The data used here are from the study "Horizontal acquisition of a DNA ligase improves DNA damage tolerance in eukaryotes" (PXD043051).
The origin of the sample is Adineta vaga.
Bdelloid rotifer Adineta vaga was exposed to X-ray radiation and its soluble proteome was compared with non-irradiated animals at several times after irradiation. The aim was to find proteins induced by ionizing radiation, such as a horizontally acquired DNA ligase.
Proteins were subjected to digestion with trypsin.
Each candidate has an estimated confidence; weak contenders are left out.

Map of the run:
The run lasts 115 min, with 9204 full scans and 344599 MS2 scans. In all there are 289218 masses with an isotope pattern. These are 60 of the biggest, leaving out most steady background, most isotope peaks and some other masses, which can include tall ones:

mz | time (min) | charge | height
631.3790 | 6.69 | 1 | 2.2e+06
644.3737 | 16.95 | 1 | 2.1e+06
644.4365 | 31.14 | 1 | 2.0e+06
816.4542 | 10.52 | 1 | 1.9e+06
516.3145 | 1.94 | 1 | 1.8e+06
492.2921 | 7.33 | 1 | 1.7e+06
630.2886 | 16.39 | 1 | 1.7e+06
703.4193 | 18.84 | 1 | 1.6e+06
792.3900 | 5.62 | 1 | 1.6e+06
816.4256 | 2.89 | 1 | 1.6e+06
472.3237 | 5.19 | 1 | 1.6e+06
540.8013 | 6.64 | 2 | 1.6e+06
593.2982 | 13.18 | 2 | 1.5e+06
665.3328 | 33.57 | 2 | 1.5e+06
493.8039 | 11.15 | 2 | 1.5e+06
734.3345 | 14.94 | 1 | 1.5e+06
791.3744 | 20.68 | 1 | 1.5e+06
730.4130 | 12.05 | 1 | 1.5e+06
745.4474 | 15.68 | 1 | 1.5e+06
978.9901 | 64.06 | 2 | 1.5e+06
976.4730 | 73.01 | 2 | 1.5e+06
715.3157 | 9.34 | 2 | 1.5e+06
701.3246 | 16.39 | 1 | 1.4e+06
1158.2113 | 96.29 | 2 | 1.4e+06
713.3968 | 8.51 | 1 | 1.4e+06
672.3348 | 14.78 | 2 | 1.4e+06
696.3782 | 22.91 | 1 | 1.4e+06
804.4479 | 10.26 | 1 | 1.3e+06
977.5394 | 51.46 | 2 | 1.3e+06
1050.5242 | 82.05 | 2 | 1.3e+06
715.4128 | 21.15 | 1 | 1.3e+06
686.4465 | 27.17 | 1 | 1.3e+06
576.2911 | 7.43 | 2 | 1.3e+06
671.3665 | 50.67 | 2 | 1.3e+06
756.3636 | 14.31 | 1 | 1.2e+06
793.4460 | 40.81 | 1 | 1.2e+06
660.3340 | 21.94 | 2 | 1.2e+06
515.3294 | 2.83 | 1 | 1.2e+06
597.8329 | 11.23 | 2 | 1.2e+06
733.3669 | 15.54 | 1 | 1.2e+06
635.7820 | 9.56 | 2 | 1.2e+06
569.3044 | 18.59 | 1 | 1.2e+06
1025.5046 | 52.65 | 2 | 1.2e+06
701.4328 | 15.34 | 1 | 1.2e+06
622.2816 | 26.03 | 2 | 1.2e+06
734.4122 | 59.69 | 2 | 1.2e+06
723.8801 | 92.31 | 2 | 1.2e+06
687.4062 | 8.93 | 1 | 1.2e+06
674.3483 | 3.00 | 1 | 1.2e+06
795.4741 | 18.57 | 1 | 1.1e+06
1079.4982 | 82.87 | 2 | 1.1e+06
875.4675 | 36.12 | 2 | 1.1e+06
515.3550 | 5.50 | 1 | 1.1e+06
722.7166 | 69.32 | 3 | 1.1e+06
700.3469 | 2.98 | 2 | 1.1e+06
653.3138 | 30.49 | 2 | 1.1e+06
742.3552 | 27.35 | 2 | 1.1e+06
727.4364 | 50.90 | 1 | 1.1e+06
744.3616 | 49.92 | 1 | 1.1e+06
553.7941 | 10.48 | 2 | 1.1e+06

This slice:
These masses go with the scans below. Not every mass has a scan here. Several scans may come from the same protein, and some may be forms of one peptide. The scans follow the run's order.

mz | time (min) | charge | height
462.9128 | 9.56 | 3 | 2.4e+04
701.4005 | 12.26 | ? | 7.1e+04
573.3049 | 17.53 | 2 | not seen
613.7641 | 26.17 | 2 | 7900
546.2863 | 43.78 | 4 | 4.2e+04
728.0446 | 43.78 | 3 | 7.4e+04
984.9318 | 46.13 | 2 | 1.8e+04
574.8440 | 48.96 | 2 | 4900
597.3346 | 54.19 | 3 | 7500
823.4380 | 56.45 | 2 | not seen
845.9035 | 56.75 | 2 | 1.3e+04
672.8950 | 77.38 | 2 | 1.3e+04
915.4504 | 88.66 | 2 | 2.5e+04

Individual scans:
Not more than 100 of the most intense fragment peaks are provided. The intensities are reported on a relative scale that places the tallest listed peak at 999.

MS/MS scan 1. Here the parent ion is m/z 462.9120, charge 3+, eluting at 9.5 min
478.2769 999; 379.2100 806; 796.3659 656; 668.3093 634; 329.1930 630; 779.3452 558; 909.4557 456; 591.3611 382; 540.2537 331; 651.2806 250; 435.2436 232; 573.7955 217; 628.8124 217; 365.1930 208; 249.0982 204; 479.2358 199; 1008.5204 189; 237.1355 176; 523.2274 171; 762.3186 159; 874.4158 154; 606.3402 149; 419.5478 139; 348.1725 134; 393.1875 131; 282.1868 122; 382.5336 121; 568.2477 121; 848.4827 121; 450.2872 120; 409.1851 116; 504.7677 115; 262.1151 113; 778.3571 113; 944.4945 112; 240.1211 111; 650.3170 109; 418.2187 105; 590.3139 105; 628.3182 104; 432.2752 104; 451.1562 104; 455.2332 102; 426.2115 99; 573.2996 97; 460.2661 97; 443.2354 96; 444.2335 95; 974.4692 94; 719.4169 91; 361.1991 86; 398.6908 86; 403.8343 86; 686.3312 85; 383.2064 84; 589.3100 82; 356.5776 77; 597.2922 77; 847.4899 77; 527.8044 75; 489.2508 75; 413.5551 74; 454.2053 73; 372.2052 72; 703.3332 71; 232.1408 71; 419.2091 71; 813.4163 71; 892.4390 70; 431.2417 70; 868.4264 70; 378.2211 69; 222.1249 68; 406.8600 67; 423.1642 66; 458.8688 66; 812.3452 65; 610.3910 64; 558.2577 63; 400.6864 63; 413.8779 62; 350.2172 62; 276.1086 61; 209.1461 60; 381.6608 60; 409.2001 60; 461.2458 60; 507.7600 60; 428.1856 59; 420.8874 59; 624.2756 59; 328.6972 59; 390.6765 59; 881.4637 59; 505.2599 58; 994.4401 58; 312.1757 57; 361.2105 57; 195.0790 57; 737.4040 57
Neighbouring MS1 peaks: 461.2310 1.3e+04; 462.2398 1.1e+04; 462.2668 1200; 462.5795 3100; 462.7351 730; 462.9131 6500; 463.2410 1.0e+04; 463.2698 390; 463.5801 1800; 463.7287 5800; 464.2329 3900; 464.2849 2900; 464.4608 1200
Ions assigned: 568.2477 -> y4; 796.3659 -> y6; 398.6908 -> y6++; 909.4557 -> y7; 455.2332 -> y7++; 1008.5204 -> y8; 504.7677 -> y8++; 379.2100 -> b3; 478.2769 -> b4; 591.3611 -> b5; 778.3571 -> y6-H2O; 779.3452 -> y6-NH3; 892.4390 -> y7-NH3; 361.1991 -> b3-H2O; 460.2661 -> b4-H2O; 461.2458 -> b4-NH3
Best candidate: HLQVLDLC(+57.02)FNK
Estimated confidence: 0.30
Protein: TRAF-type domain-containing protein (JYZ213_LOCUS12250, A0A814BRN8, Adineta steineri), if the peptide is right

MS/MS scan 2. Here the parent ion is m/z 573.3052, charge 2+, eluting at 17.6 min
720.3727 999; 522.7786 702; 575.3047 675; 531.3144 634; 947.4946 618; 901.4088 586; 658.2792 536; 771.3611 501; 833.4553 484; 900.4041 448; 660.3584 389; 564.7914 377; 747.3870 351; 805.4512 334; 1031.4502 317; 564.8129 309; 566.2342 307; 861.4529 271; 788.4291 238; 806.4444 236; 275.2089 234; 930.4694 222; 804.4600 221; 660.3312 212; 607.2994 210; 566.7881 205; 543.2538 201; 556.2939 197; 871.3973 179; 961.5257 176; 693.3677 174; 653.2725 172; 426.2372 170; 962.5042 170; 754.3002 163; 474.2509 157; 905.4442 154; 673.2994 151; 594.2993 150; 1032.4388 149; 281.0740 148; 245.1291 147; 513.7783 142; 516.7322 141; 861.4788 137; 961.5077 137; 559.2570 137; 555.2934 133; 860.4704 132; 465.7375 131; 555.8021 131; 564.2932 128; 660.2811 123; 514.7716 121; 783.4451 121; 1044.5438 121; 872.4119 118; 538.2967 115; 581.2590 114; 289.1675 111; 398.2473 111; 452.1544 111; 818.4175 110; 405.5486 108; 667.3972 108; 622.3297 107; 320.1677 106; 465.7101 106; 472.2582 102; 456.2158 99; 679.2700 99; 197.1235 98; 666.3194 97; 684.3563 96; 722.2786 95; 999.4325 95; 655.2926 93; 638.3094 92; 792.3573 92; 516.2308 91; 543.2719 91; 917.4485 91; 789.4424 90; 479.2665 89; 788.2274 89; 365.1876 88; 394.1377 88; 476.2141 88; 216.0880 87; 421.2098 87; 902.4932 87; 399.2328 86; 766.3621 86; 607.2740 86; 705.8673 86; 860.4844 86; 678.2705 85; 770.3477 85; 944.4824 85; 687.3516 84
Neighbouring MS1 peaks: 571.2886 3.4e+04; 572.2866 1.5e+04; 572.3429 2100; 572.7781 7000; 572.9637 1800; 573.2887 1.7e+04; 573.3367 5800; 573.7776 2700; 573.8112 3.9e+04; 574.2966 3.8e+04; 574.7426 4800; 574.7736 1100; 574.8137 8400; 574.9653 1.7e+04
Ions assigned: 275.2089 -> y2; 720.3727 -> y6; 833.4553 -> y7; 947.4946 -> y8; 474.2509 -> y8++; 1044.5438 -> y9; 522.7786 -> y9++; 426.2372 -> b4; 871.3973 -> b8; 930.4694 -> y8-NH3; 465.7375 -> y8-NH3++; 513.7783 -> y9-H2O++; 564.2932 -> prec-H2O++; 564.7914 -> prec-NH3++
Best candidate: TPNIGC(+57.02)LDKK
Estimated confidence: 0.65
Protein: Aprataxin and PNK-like factor (EDS130_LOCUS21625, A0A814RCA5, Adineta ricciae), if the peptide is right

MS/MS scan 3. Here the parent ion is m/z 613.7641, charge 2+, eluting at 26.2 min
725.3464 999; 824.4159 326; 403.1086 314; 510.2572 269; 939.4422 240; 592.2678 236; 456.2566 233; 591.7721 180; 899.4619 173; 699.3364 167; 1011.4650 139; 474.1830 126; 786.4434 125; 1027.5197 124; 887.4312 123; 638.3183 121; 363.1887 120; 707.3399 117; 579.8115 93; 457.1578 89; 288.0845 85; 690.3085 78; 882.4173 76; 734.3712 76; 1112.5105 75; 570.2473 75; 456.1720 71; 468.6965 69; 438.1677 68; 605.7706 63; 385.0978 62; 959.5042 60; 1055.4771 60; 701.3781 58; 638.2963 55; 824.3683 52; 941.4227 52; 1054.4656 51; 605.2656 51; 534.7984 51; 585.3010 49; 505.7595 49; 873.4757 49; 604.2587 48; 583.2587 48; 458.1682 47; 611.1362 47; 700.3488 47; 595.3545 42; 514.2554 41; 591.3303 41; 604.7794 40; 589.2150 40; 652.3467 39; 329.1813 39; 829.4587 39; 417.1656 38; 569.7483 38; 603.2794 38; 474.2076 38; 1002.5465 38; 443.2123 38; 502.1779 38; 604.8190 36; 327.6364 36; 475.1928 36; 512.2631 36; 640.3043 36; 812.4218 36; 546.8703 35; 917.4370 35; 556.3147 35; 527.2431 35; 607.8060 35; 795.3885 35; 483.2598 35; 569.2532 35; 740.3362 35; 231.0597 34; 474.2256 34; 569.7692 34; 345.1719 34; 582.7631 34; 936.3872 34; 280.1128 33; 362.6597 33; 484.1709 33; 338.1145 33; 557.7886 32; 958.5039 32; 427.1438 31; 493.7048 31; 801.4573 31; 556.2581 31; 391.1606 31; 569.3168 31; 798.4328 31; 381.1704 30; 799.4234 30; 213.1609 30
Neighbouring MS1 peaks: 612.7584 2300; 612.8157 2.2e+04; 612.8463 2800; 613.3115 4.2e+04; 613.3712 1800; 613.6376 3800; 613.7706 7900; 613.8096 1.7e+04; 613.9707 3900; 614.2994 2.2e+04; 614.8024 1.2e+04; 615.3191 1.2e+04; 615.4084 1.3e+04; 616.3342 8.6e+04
Ions assigned: 363.1887 -> y3; 510.2572 -> y4; 638.3183 -> y5; 725.3464 -> y6; 824.4159 -> y7; 939.4422 -> y8; 1054.4656 -> y9; 288.0845 -> b3; 403.1086 -> b4; 502.1779 -> b5; 589.2150 -> b6; 345.1719 -> y3-H2O; 707.3399 -> y6-H2O; 385.0978 -> b4-H2O; 484.1709 -> b5-H2O; 474.1830 -> a5; 391.1606 -> int(QFD); 417.1656 -> int(DDVS); 1055.4771 -> y9 M+1
Best candidate: GDDDVSQFDTK
Estimated confidence: 0.99
Protein: non-specific serine/threonine protein kinase (OKA104_LOCUS6400, A0A818MZ92, Adineta steineri)
Likely co-fragmented peptide: LTESDQELYK, 2+, precursor 613.30. Ions: 795.3885 -> y6; 882.4173 -> y7; 1011.4650 -> y8; 1112.5105 -> y9

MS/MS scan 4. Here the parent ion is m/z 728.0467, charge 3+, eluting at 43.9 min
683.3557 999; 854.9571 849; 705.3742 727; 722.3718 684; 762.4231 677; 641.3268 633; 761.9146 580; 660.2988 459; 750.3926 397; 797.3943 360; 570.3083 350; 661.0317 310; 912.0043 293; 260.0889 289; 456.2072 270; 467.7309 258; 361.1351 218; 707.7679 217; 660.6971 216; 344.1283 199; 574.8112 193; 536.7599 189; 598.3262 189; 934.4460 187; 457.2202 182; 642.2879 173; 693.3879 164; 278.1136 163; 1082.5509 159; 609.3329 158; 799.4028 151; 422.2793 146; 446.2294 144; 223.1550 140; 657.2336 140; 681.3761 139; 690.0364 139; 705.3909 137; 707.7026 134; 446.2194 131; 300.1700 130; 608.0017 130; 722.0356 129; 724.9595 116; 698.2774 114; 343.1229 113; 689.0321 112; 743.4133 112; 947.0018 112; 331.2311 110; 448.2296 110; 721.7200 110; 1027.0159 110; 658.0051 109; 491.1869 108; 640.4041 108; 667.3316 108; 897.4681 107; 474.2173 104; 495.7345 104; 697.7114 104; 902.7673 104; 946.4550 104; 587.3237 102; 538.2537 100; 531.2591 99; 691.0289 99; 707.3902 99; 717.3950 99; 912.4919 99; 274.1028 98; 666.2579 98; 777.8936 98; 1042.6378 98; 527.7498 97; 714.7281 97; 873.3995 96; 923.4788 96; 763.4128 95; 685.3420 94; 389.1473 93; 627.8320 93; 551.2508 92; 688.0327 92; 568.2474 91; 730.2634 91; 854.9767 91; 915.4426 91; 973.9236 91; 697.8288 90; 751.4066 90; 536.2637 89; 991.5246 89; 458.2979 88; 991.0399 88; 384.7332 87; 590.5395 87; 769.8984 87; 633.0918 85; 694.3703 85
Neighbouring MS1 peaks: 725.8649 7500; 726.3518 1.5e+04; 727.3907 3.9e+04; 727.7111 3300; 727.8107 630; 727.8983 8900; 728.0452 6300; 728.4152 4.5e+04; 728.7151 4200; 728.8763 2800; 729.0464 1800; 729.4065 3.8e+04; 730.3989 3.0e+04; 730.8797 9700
Ions assigned: 683.3557 -> y5; 797.3943 -> y6; 934.4460 -> y7; 467.7309 -> y7++; 536.2637 -> y8++; 641.3268 -> y10++; 705.3742 -> y11++; 761.9146 -> y12++; 854.9571 -> y13++; 260.0889 -> b3; 361.1351 -> b4; 474.2173 -> b5; 660.2988 -> b6; 750.3926 -> b13++; 527.7498 -> y8-NH3++; 343.1229 -> b4-H2O; 456.2072 -> b5-H2O; 642.2879 -> b6-H2O; 722.0356 -> prec-H2O+++; 722.3718 -> prec-NH3+++; 274.1028 -> int(DGT); 300.1700 -> int(LW); 762.4231 -> y12++ M+1
Best candidate: SDGTLWIKPIHHNPTFYR
Estimated confidence: 0.99
Protein: Aprataxin and PNK-like factor (EDS130_LOCUS21625, A0A814RCA5, Adineta ricciae)

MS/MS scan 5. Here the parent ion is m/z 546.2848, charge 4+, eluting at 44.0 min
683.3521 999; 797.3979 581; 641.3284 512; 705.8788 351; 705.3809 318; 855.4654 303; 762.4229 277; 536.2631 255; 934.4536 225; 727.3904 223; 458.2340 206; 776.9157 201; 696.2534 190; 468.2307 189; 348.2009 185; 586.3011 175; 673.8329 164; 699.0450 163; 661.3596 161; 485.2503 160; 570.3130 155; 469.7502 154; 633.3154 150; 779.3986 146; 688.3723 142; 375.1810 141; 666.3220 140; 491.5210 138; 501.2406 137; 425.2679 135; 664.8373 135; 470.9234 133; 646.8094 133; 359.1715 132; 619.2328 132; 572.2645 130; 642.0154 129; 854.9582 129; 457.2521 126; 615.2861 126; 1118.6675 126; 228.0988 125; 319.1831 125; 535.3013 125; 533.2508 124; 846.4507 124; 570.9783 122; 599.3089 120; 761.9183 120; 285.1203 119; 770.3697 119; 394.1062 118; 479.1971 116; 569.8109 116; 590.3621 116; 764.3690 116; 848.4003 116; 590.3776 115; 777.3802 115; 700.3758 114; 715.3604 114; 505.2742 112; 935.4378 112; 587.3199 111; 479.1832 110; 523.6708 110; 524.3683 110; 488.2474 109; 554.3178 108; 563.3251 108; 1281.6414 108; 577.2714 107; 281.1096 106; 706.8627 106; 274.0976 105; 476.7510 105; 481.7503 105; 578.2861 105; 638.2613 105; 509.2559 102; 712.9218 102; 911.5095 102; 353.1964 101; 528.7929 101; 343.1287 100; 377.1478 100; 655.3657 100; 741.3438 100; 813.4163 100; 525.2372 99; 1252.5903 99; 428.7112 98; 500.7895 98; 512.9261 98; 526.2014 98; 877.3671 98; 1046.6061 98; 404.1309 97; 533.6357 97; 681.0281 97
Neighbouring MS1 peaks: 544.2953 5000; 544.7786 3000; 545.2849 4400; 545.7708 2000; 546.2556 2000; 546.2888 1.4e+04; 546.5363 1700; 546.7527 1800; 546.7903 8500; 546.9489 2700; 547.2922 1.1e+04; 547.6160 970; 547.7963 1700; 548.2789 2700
Same neutral mass as scan 4, in a different charge state and at about the same time. Recurring here: scan 4's y5, y6, y7, y8++, y10++, y11++, y12++ and y13++.
Ions assigned: 485.2503 -> y3; 586.3011 -> y4; 683.3521 -> y5; 797.3979 -> y6; 934.4536 -> y7; 536.2631 -> y8++; 1281.6414 -> y10; 641.3284 -> y10++; 705.3809 -> y11++; 761.9183 -> y12++; 854.9582 -> y13++; 570.3130 -> y13+++; 911.5095 -> y14++; 699.0450 -> y17+++; 468.2307 -> y3-NH3; 666.3220 -> y5-NH3; 779.3986 -> y6-H2O; 846.4507 -> y13-NH3++; 343.1287 -> b4-H2O; 599.3089 -> int(PIHHN); 705.8788 -> y11++ M+1
Best candidate: SDGTLWIKPIHHNPTFYR
Estimated confidence: 0.99
Protein: Aprataxin and PNK-like factor (EDS130_LOCUS21625, A0A814RCA5, Adineta ricciae)

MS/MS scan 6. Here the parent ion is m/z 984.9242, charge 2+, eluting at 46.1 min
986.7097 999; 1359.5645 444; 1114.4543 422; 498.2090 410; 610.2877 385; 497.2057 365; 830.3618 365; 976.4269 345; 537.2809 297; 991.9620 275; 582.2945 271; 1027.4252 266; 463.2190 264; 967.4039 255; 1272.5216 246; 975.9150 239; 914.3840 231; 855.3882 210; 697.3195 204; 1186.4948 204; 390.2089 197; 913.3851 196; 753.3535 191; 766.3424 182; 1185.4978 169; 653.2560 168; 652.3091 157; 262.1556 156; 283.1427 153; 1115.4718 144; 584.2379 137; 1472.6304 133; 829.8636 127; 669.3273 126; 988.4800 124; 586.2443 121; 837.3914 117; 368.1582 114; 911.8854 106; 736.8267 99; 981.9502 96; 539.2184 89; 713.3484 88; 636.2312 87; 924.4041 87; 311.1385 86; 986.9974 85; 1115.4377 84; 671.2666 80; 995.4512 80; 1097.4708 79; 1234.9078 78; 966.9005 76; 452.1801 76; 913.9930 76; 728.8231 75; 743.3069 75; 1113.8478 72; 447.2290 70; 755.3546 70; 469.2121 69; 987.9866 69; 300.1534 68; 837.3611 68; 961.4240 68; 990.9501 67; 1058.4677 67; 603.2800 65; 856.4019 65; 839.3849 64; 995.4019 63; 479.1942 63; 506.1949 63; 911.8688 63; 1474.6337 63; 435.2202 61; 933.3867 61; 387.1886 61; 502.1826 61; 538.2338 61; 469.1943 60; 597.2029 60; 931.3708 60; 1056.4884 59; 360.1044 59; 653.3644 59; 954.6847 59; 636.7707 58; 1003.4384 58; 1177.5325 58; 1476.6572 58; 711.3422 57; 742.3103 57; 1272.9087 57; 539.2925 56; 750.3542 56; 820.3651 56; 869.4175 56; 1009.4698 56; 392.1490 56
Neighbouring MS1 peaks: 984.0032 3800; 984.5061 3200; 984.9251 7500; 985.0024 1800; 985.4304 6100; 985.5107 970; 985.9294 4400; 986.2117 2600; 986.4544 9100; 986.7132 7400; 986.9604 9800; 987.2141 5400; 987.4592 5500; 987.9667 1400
Ions assigned: 262.1556 -> y2; 390.2089 -> y3; 537.2809 -> y4; 652.3091 -> y5; 753.3535 -> y6; 913.3851 -> y7; 1027.4252 -> y8; 1114.4543 -> y9; 1185.4978 -> y10; 1272.5216 -> y11; 636.7707 -> y11++; 1359.5645 -> y12; 1472.6304 -> y13; 736.8267 -> y13++; 829.8636 -> y15++; 311.1385 -> b2; 368.1582 -> b3; 497.2057 -> b4; 610.2877 -> b5; 697.3195 -> b6; 855.3882 -> b8; 584.2379 -> y10-H2O++; 671.2666 -> y12-H2O++; 479.1942 -> b4-H2O; 766.3424 -> b7-H2O; 837.3914 -> b8-H2O; 924.4041 -> b9-H2O; 283.1427 -> a2; 469.2121 -> a4; 582.2945 -> a5; 669.3273 -> a6; 975.9150 -> prec-H2O++; 976.4269 -> prec-NH3++; 300.1534 -> int(GEI); 387.1886 -> int(GEIS); 463.2190 -> int(YGEI); 1186.4948 -> y10 M+1
Best candidate: FYGEISSASNC(+57.02)TDFQSR
Estimated confidence: 0.99
Protein: serine--tRNA ligase (XAT740_LOCUS13928, A0A814HRT4, Adineta ricciae)

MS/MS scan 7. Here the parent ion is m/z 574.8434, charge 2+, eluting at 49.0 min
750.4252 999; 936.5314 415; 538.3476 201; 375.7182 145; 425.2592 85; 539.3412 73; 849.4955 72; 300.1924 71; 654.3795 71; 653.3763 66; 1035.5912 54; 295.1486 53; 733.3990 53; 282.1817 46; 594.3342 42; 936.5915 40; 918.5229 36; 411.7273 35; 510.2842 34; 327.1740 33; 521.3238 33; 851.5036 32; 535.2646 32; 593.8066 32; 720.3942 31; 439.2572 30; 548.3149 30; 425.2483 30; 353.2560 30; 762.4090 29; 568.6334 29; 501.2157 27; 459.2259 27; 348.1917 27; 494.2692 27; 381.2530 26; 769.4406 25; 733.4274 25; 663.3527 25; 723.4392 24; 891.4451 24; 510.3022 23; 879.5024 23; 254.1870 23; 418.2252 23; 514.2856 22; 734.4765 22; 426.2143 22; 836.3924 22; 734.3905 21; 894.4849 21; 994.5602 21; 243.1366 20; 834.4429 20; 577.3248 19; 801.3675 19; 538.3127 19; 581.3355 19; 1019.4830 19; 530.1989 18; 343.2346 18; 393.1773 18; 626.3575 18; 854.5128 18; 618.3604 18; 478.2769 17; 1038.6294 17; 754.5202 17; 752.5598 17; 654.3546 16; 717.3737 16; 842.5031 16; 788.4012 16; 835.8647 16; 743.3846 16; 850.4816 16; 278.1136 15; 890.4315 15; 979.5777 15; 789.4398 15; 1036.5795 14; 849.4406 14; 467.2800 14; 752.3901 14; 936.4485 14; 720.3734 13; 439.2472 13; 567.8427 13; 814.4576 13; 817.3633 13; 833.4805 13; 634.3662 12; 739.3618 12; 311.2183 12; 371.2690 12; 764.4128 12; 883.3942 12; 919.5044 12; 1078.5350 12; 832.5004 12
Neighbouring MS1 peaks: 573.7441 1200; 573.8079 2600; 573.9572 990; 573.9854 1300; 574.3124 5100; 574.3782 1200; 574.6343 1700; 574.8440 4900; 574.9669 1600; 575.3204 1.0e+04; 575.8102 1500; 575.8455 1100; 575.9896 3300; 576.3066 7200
Ions assigned: 425.2592 -> y3; 538.3476 -> y4; 653.3763 -> y5; 750.4252 -> y6; 375.7182 -> y6++; 849.4955 -> y7; 425.2483 -> y7++; 936.5314 -> y8; 1035.5912 -> y9; 300.1924 -> b3; 295.1486 -> y2-NH3; 521.3238 -> y4-NH3; 733.3990 -> y6-NH3; 918.5229 -> y8-H2O; 919.5044 -> y8-NH3; 282.1817 -> b3-H2O; 381.2530 -> b4-H2O; 439.2572 -> int(PDII)
Best candidate: LVSVPDIIHR
Estimated confidence: 0.99
Protein: serine--tRNA ligase (XAT740_LOCUS13928, A0A814HRT4, Adineta ricciae)

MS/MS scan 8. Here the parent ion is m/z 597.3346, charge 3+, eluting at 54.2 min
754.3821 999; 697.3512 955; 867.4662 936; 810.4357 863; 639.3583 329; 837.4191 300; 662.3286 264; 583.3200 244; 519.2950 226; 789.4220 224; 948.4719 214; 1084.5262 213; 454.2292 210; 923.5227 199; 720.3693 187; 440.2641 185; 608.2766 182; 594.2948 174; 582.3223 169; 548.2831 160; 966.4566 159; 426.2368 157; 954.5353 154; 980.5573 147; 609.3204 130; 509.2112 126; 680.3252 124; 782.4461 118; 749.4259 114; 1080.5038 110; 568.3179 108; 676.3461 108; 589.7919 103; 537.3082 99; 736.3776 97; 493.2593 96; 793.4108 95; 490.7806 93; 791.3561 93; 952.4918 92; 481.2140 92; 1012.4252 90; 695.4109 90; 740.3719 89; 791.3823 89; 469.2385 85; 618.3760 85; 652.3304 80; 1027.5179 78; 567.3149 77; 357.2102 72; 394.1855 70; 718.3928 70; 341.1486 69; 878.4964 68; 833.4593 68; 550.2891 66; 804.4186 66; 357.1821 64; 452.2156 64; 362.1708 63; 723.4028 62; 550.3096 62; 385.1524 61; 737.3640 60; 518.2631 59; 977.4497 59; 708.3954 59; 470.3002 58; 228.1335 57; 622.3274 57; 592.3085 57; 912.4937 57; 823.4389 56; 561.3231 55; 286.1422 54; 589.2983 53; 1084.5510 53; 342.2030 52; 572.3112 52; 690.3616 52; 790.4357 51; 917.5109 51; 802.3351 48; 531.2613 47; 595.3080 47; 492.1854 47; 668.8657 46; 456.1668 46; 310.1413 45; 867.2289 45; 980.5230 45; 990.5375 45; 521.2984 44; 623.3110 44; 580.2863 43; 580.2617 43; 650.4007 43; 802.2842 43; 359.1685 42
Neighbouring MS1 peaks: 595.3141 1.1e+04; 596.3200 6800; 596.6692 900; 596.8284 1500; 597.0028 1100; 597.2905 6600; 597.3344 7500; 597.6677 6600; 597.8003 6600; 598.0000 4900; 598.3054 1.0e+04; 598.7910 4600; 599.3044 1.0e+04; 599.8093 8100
Ions assigned: 440.2641 -> y4; 568.3179 -> y5; 639.3583 -> y6; 754.3821 -> y7; 867.4662 -> y8; 980.5573 -> y9; 490.7806 -> y9++; 668.8657 -> y12++; 521.2984 -> y14+++; 357.2102 -> b3; 583.3200 -> b5; 697.3512 -> b6; 810.4357 -> b7; 923.5227 -> b8; 622.3274 -> y6-NH3; 736.3776 -> y7-H2O; 737.3640 -> y7-NH3; 708.3954 -> y13-H2O++; 680.3252 -> b6-NH3; 793.4108 -> b7-NH3; 567.3149 -> b10-H2O++; 782.4461 -> a7; 228.1335 -> int(NI); 341.1486 -> int(PEN); 342.2030 -> int(LLD); 394.1855 -> int(AQGH); 454.2292 -> int(PENI); 469.2385 -> int(KPEN)
Best candidate: DLKPENILLDAQGHVK
Estimated confidence: 0.99
Protein: non-specific serine/threonine protein kinase (OKA104_LOCUS6400, A0A818MZ92, Adineta steineri)

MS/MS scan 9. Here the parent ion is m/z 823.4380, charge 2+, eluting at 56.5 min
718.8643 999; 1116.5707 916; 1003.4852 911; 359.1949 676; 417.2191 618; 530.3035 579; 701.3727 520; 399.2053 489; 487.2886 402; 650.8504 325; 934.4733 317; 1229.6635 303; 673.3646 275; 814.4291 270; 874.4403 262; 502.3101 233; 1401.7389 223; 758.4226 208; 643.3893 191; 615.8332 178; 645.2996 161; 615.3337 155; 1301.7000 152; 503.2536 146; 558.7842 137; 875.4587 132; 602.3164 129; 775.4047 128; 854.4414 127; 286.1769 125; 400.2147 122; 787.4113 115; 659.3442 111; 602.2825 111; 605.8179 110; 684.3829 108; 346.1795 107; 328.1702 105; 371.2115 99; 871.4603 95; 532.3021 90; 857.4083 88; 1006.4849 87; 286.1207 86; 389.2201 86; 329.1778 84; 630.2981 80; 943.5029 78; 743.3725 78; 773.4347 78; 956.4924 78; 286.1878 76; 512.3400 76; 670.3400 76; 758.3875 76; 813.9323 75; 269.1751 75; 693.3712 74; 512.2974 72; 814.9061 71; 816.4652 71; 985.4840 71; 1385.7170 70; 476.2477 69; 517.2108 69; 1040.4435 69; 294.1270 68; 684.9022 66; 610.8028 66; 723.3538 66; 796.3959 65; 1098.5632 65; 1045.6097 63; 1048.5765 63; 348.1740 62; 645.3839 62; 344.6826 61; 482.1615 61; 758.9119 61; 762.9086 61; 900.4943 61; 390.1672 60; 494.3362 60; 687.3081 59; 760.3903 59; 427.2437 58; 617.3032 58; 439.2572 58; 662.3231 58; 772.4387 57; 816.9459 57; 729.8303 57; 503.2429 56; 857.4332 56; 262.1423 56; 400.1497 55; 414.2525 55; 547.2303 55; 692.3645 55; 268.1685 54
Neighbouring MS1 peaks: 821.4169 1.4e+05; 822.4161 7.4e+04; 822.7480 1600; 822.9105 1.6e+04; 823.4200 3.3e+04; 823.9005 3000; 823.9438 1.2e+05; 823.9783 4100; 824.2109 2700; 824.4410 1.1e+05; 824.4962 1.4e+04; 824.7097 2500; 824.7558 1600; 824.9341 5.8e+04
Ions assigned: 262.1423 -> y2; 359.1949 -> y3; 487.2886 -> y4; 673.3646 -> y5; 787.4113 -> y6; 874.4403 -> y7; 1003.4852 -> y8; 1116.5707 -> y9; 558.7842 -> y9++; 1229.6635 -> y10; 615.3337 -> y10++; 650.8504 -> y11++; 1401.7389 -> y12; 701.3727 -> y12++; 346.1795 -> b3; 417.2191 -> b4; 530.3035 -> b5; 643.3893 -> b6; 772.4387 -> b7; 857.4083 -> y7-NH3; 985.4840 -> y8-H2O; 1098.5632 -> y9-H2O; 692.3645 -> y12-H2O++; 328.1702 -> b3-H2O; 399.2053 -> b4-H2O; 512.2974 -> b5-H2O; 956.4924 -> b9-NH3; 389.2201 -> a4; 502.3101 -> a5; 814.4291 -> prec-H2O++; 814.9061 -> prec-NH3++; 268.1685 -> int(LTA-H2O); 286.1769 -> int(LTA); 615.8332 -> y10++ M+1
Best candidate: MLTAIIESNWKPDK
Estimated confidence: 0.99
Protein: serine--tRNA ligase (XAT740_LOCUS13928, A0A814HRT4, Adineta ricciae)

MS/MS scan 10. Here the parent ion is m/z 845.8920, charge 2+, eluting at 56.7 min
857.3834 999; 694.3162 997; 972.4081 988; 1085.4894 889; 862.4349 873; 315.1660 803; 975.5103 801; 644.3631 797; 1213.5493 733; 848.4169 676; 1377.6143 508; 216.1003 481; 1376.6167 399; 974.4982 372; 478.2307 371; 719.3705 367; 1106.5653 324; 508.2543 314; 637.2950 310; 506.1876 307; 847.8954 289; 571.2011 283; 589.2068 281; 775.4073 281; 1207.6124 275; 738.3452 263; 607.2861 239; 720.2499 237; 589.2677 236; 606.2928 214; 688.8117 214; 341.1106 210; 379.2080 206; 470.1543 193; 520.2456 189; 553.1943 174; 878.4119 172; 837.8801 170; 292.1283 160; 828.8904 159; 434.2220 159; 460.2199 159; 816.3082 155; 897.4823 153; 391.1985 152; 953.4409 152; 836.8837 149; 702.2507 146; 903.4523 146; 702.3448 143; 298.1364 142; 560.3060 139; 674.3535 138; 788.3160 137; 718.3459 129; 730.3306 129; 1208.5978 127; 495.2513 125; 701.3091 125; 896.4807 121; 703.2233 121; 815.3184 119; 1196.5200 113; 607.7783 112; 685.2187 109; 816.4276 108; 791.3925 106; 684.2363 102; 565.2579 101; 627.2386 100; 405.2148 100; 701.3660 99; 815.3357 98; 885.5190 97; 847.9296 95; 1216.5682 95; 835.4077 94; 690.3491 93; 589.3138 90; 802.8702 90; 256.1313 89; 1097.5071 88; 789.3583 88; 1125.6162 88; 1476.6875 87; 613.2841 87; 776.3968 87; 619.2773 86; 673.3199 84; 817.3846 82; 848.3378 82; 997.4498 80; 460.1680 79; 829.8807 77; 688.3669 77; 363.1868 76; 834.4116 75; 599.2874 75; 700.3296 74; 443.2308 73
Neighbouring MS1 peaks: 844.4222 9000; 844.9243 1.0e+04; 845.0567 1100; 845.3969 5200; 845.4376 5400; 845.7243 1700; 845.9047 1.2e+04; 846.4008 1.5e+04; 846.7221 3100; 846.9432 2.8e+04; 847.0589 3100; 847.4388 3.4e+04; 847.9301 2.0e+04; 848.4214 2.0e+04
Ions assigned: 379.2080 -> y3; 508.2543 -> y4; 637.2950 -> y5; 694.3162 -> y6; 857.3834 -> y7; 972.4081 -> y8; 1085.4894 -> y9; 1213.5493 -> y10; 607.2861 -> y10++; 1376.6167 -> y11; 688.8117 -> y11++; 738.3452 -> y12++; 216.1003 -> b2; 315.1660 -> b3; 478.2307 -> b4; 606.2928 -> b5; 719.3705 -> b6; 834.4116 -> b7; 997.4498 -> b8; 619.2773 -> y5-H2O; 1196.5200 -> y10-NH3; 298.1364 -> b3-NH3; 460.2199 -> b4-H2O; 589.2677 -> b5-NH3; 701.3660 -> b6-H2O; 702.3448 -> b6-NH3; 817.3846 -> b7-NH3; 836.8837 -> prec-H2O++; 292.1283 -> int(YQ); 391.1985 -> int(QVY); 405.2148 -> int(YQL); 1377.6143 -> y11 M+1
Best candidate: SQVYQLDYGEEFGR
Estimated confidence: 0.99
Protein: serine--tRNA ligase (XAT740_LOCUS13928, A0A814HRT4, Adineta ricciae)

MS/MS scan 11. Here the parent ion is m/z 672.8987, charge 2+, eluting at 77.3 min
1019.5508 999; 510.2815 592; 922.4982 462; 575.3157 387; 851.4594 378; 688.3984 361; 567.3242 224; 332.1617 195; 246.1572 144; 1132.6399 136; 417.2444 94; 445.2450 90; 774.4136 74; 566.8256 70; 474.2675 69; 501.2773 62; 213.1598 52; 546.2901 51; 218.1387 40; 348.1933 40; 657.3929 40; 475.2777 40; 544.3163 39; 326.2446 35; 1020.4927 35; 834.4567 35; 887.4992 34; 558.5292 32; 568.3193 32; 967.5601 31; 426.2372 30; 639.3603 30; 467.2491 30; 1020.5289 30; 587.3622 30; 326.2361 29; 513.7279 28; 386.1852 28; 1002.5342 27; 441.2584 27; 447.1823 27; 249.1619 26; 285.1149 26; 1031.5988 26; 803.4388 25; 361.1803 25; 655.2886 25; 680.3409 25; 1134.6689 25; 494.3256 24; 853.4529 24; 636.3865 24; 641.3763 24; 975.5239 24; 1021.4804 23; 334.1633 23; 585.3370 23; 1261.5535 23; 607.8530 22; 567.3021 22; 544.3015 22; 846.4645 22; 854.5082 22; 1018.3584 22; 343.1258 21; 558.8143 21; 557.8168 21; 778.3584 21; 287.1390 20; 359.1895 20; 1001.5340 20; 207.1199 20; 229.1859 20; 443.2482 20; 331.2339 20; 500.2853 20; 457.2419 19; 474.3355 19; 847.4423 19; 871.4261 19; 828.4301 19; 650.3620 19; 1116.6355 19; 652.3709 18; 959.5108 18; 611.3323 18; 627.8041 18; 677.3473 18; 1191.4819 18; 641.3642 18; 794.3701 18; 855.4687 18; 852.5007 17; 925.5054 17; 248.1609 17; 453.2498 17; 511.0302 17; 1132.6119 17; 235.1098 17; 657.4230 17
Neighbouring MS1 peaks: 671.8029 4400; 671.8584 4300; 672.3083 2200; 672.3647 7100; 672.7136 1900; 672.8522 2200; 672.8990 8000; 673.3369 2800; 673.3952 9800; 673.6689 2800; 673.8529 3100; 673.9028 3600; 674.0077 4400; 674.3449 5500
Ions assigned: 246.1572 -> y2; 361.1803 -> y3; 474.2675 -> y4; 575.3157 -> y5; 688.3984 -> y6; 851.4594 -> y7; 426.2372 -> y7++; 922.4982 -> y8; 1019.5508 -> y9; 510.2815 -> y9++; 1132.6399 -> y10; 566.8256 -> y10++; 213.1598 -> b2; 326.2446 -> b3; 494.3256 -> b5; 657.3929 -> b6; 457.2419 -> y4-NH3; 1001.5340 -> y9-H2O; 1002.5342 -> y9-NH3; 501.2773 -> y9-H2O++; 557.8168 -> y10-H2O++; 607.8530 -> y11-NH3++; 235.1098 -> int(AY); 332.1617 -> int(PAY); 348.1933 -> int(AYL); 443.2482 -> int(LTID); 445.2450 -> int(LPAY); 546.2901 -> int(PAYLT)
Best candidate: LVLPAYLTIDAR
Estimated confidence: 0.99
Protein: non-specific serine/threonine protein kinase (OKA104_LOCUS6400, A0A818MZ92, Adineta steineri)

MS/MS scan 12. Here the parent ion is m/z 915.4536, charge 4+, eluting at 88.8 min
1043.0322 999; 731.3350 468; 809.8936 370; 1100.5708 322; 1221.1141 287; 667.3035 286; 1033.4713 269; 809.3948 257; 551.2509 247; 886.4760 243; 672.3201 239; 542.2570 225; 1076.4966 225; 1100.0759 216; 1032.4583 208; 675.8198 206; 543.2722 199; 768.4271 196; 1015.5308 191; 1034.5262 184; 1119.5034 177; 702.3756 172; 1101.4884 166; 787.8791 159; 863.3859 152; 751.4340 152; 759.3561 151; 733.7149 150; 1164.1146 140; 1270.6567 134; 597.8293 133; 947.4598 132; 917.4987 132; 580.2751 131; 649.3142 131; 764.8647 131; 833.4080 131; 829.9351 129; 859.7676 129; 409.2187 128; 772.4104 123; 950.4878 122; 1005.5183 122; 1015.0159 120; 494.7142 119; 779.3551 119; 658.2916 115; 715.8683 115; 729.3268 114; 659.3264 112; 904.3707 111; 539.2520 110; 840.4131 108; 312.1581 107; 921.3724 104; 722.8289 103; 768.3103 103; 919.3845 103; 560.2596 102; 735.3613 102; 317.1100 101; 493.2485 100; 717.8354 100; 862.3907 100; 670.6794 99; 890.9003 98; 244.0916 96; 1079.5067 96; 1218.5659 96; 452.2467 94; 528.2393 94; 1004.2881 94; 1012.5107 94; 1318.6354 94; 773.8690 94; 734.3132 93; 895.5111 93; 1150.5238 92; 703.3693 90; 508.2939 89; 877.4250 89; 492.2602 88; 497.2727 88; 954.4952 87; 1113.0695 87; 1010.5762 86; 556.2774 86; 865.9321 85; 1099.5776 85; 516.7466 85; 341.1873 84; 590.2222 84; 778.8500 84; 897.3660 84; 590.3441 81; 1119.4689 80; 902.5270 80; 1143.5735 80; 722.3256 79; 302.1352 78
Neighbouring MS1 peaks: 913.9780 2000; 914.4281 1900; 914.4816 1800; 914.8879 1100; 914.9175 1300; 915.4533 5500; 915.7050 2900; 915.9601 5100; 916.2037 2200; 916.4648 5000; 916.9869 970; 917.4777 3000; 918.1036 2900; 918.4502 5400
Ions assigned: 409.2187 -> y3; 508.2939 -> y4; 702.3756 -> y6; 833.4080 -> y7; 947.4598 -> y8; 1076.4966 -> y9; 659.3264 -> y11++; 715.8683 -> y12++; 341.1873 -> b3; 543.2722 -> b5; 658.2916 -> b6; 950.4878 -> y16-H2O++; 1221.1141 -> y21-H2O++
Best candidate: KPDTTDSWPAVDQIGQELNMIQLENMGHVSFR isolated at M+2
Estimated confidence: 0.80
Also possible: KPDTTDSWPAVDQIGQELN(+0.98)MIQLENMGHVSFR isolated at M+1, 0.05
Either deamidation, or the instrument picked a heavier isotope.
Protein: serine--tRNA ligase (XAT740_LOCUS13928, A0A814HRT4, Adineta ricciae)

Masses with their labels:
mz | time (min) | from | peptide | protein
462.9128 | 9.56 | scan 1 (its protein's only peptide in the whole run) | HLQVLDLC(+57.02)FNK (only a guess) | TRAF-type domain-containing protein (A0A814BRN8), if the peptide is right (rests on one peptide)
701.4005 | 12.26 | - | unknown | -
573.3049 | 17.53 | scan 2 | TPNIGC(+57.02)LDKK (uncertain) | Aprataxin and PNK-like factor (A0A814RCA5), if the peptide is right
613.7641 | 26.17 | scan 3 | GDDDVSQFDTK | non-specific serine/threonine protein kinase (A0A818MZ92)
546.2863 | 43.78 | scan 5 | SDGTLWIKPIHHNPTFYR | Aprataxin and PNK-like factor (A0A814RCA5)
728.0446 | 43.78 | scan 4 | SDGTLWIKPIHHNPTFYR | Aprataxin and PNK-like factor (A0A814RCA5)
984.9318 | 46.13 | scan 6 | FYGEISSASNC(+57.02)TDFQSR | serine--tRNA ligase (A0A814HRT4)
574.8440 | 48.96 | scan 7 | LVSVPDIIHR | serine--tRNA ligase (A0A814HRT4)
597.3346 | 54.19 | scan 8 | DLKPENILLDAQGHVK | non-specific serine/threonine protein kinase (A0A818MZ92)
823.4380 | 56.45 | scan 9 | MLTAIIESNWKPDK | serine--tRNA ligase (A0A814HRT4)
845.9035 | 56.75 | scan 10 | SQVYQLDYGEEFGR | serine--tRNA ligase (A0A814HRT4)
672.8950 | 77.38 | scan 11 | LVLPAYLTIDAR | non-specific serine/threonine protein kinase (A0A818MZ92)
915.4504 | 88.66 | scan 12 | KPDTTDSWPAVDQIGQELNMIQLENMGHVSFR isolated at M+2 (uncertain) | serine--tRNA ligase (A0A814HRT4)

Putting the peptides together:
- Scans 3, 8 and 11: 3 peptides of non-specific serine/threonine protein kinase (OKA104_LOCUS6400, A0A818MZ92, Adineta steineri). These scans cover residues 210-225, 302-313 and 367-377 of its 661 residues.
- Scans 6, 7, 9, 10 and 12: 5 peptides of serine--tRNA ligase (XAT740_LOCUS13928, A0A814HRT4, Adineta ricciae). These scans cover residues 154-185, 216-225, 240-253, 375-391 and 420-433 of its 468 residues.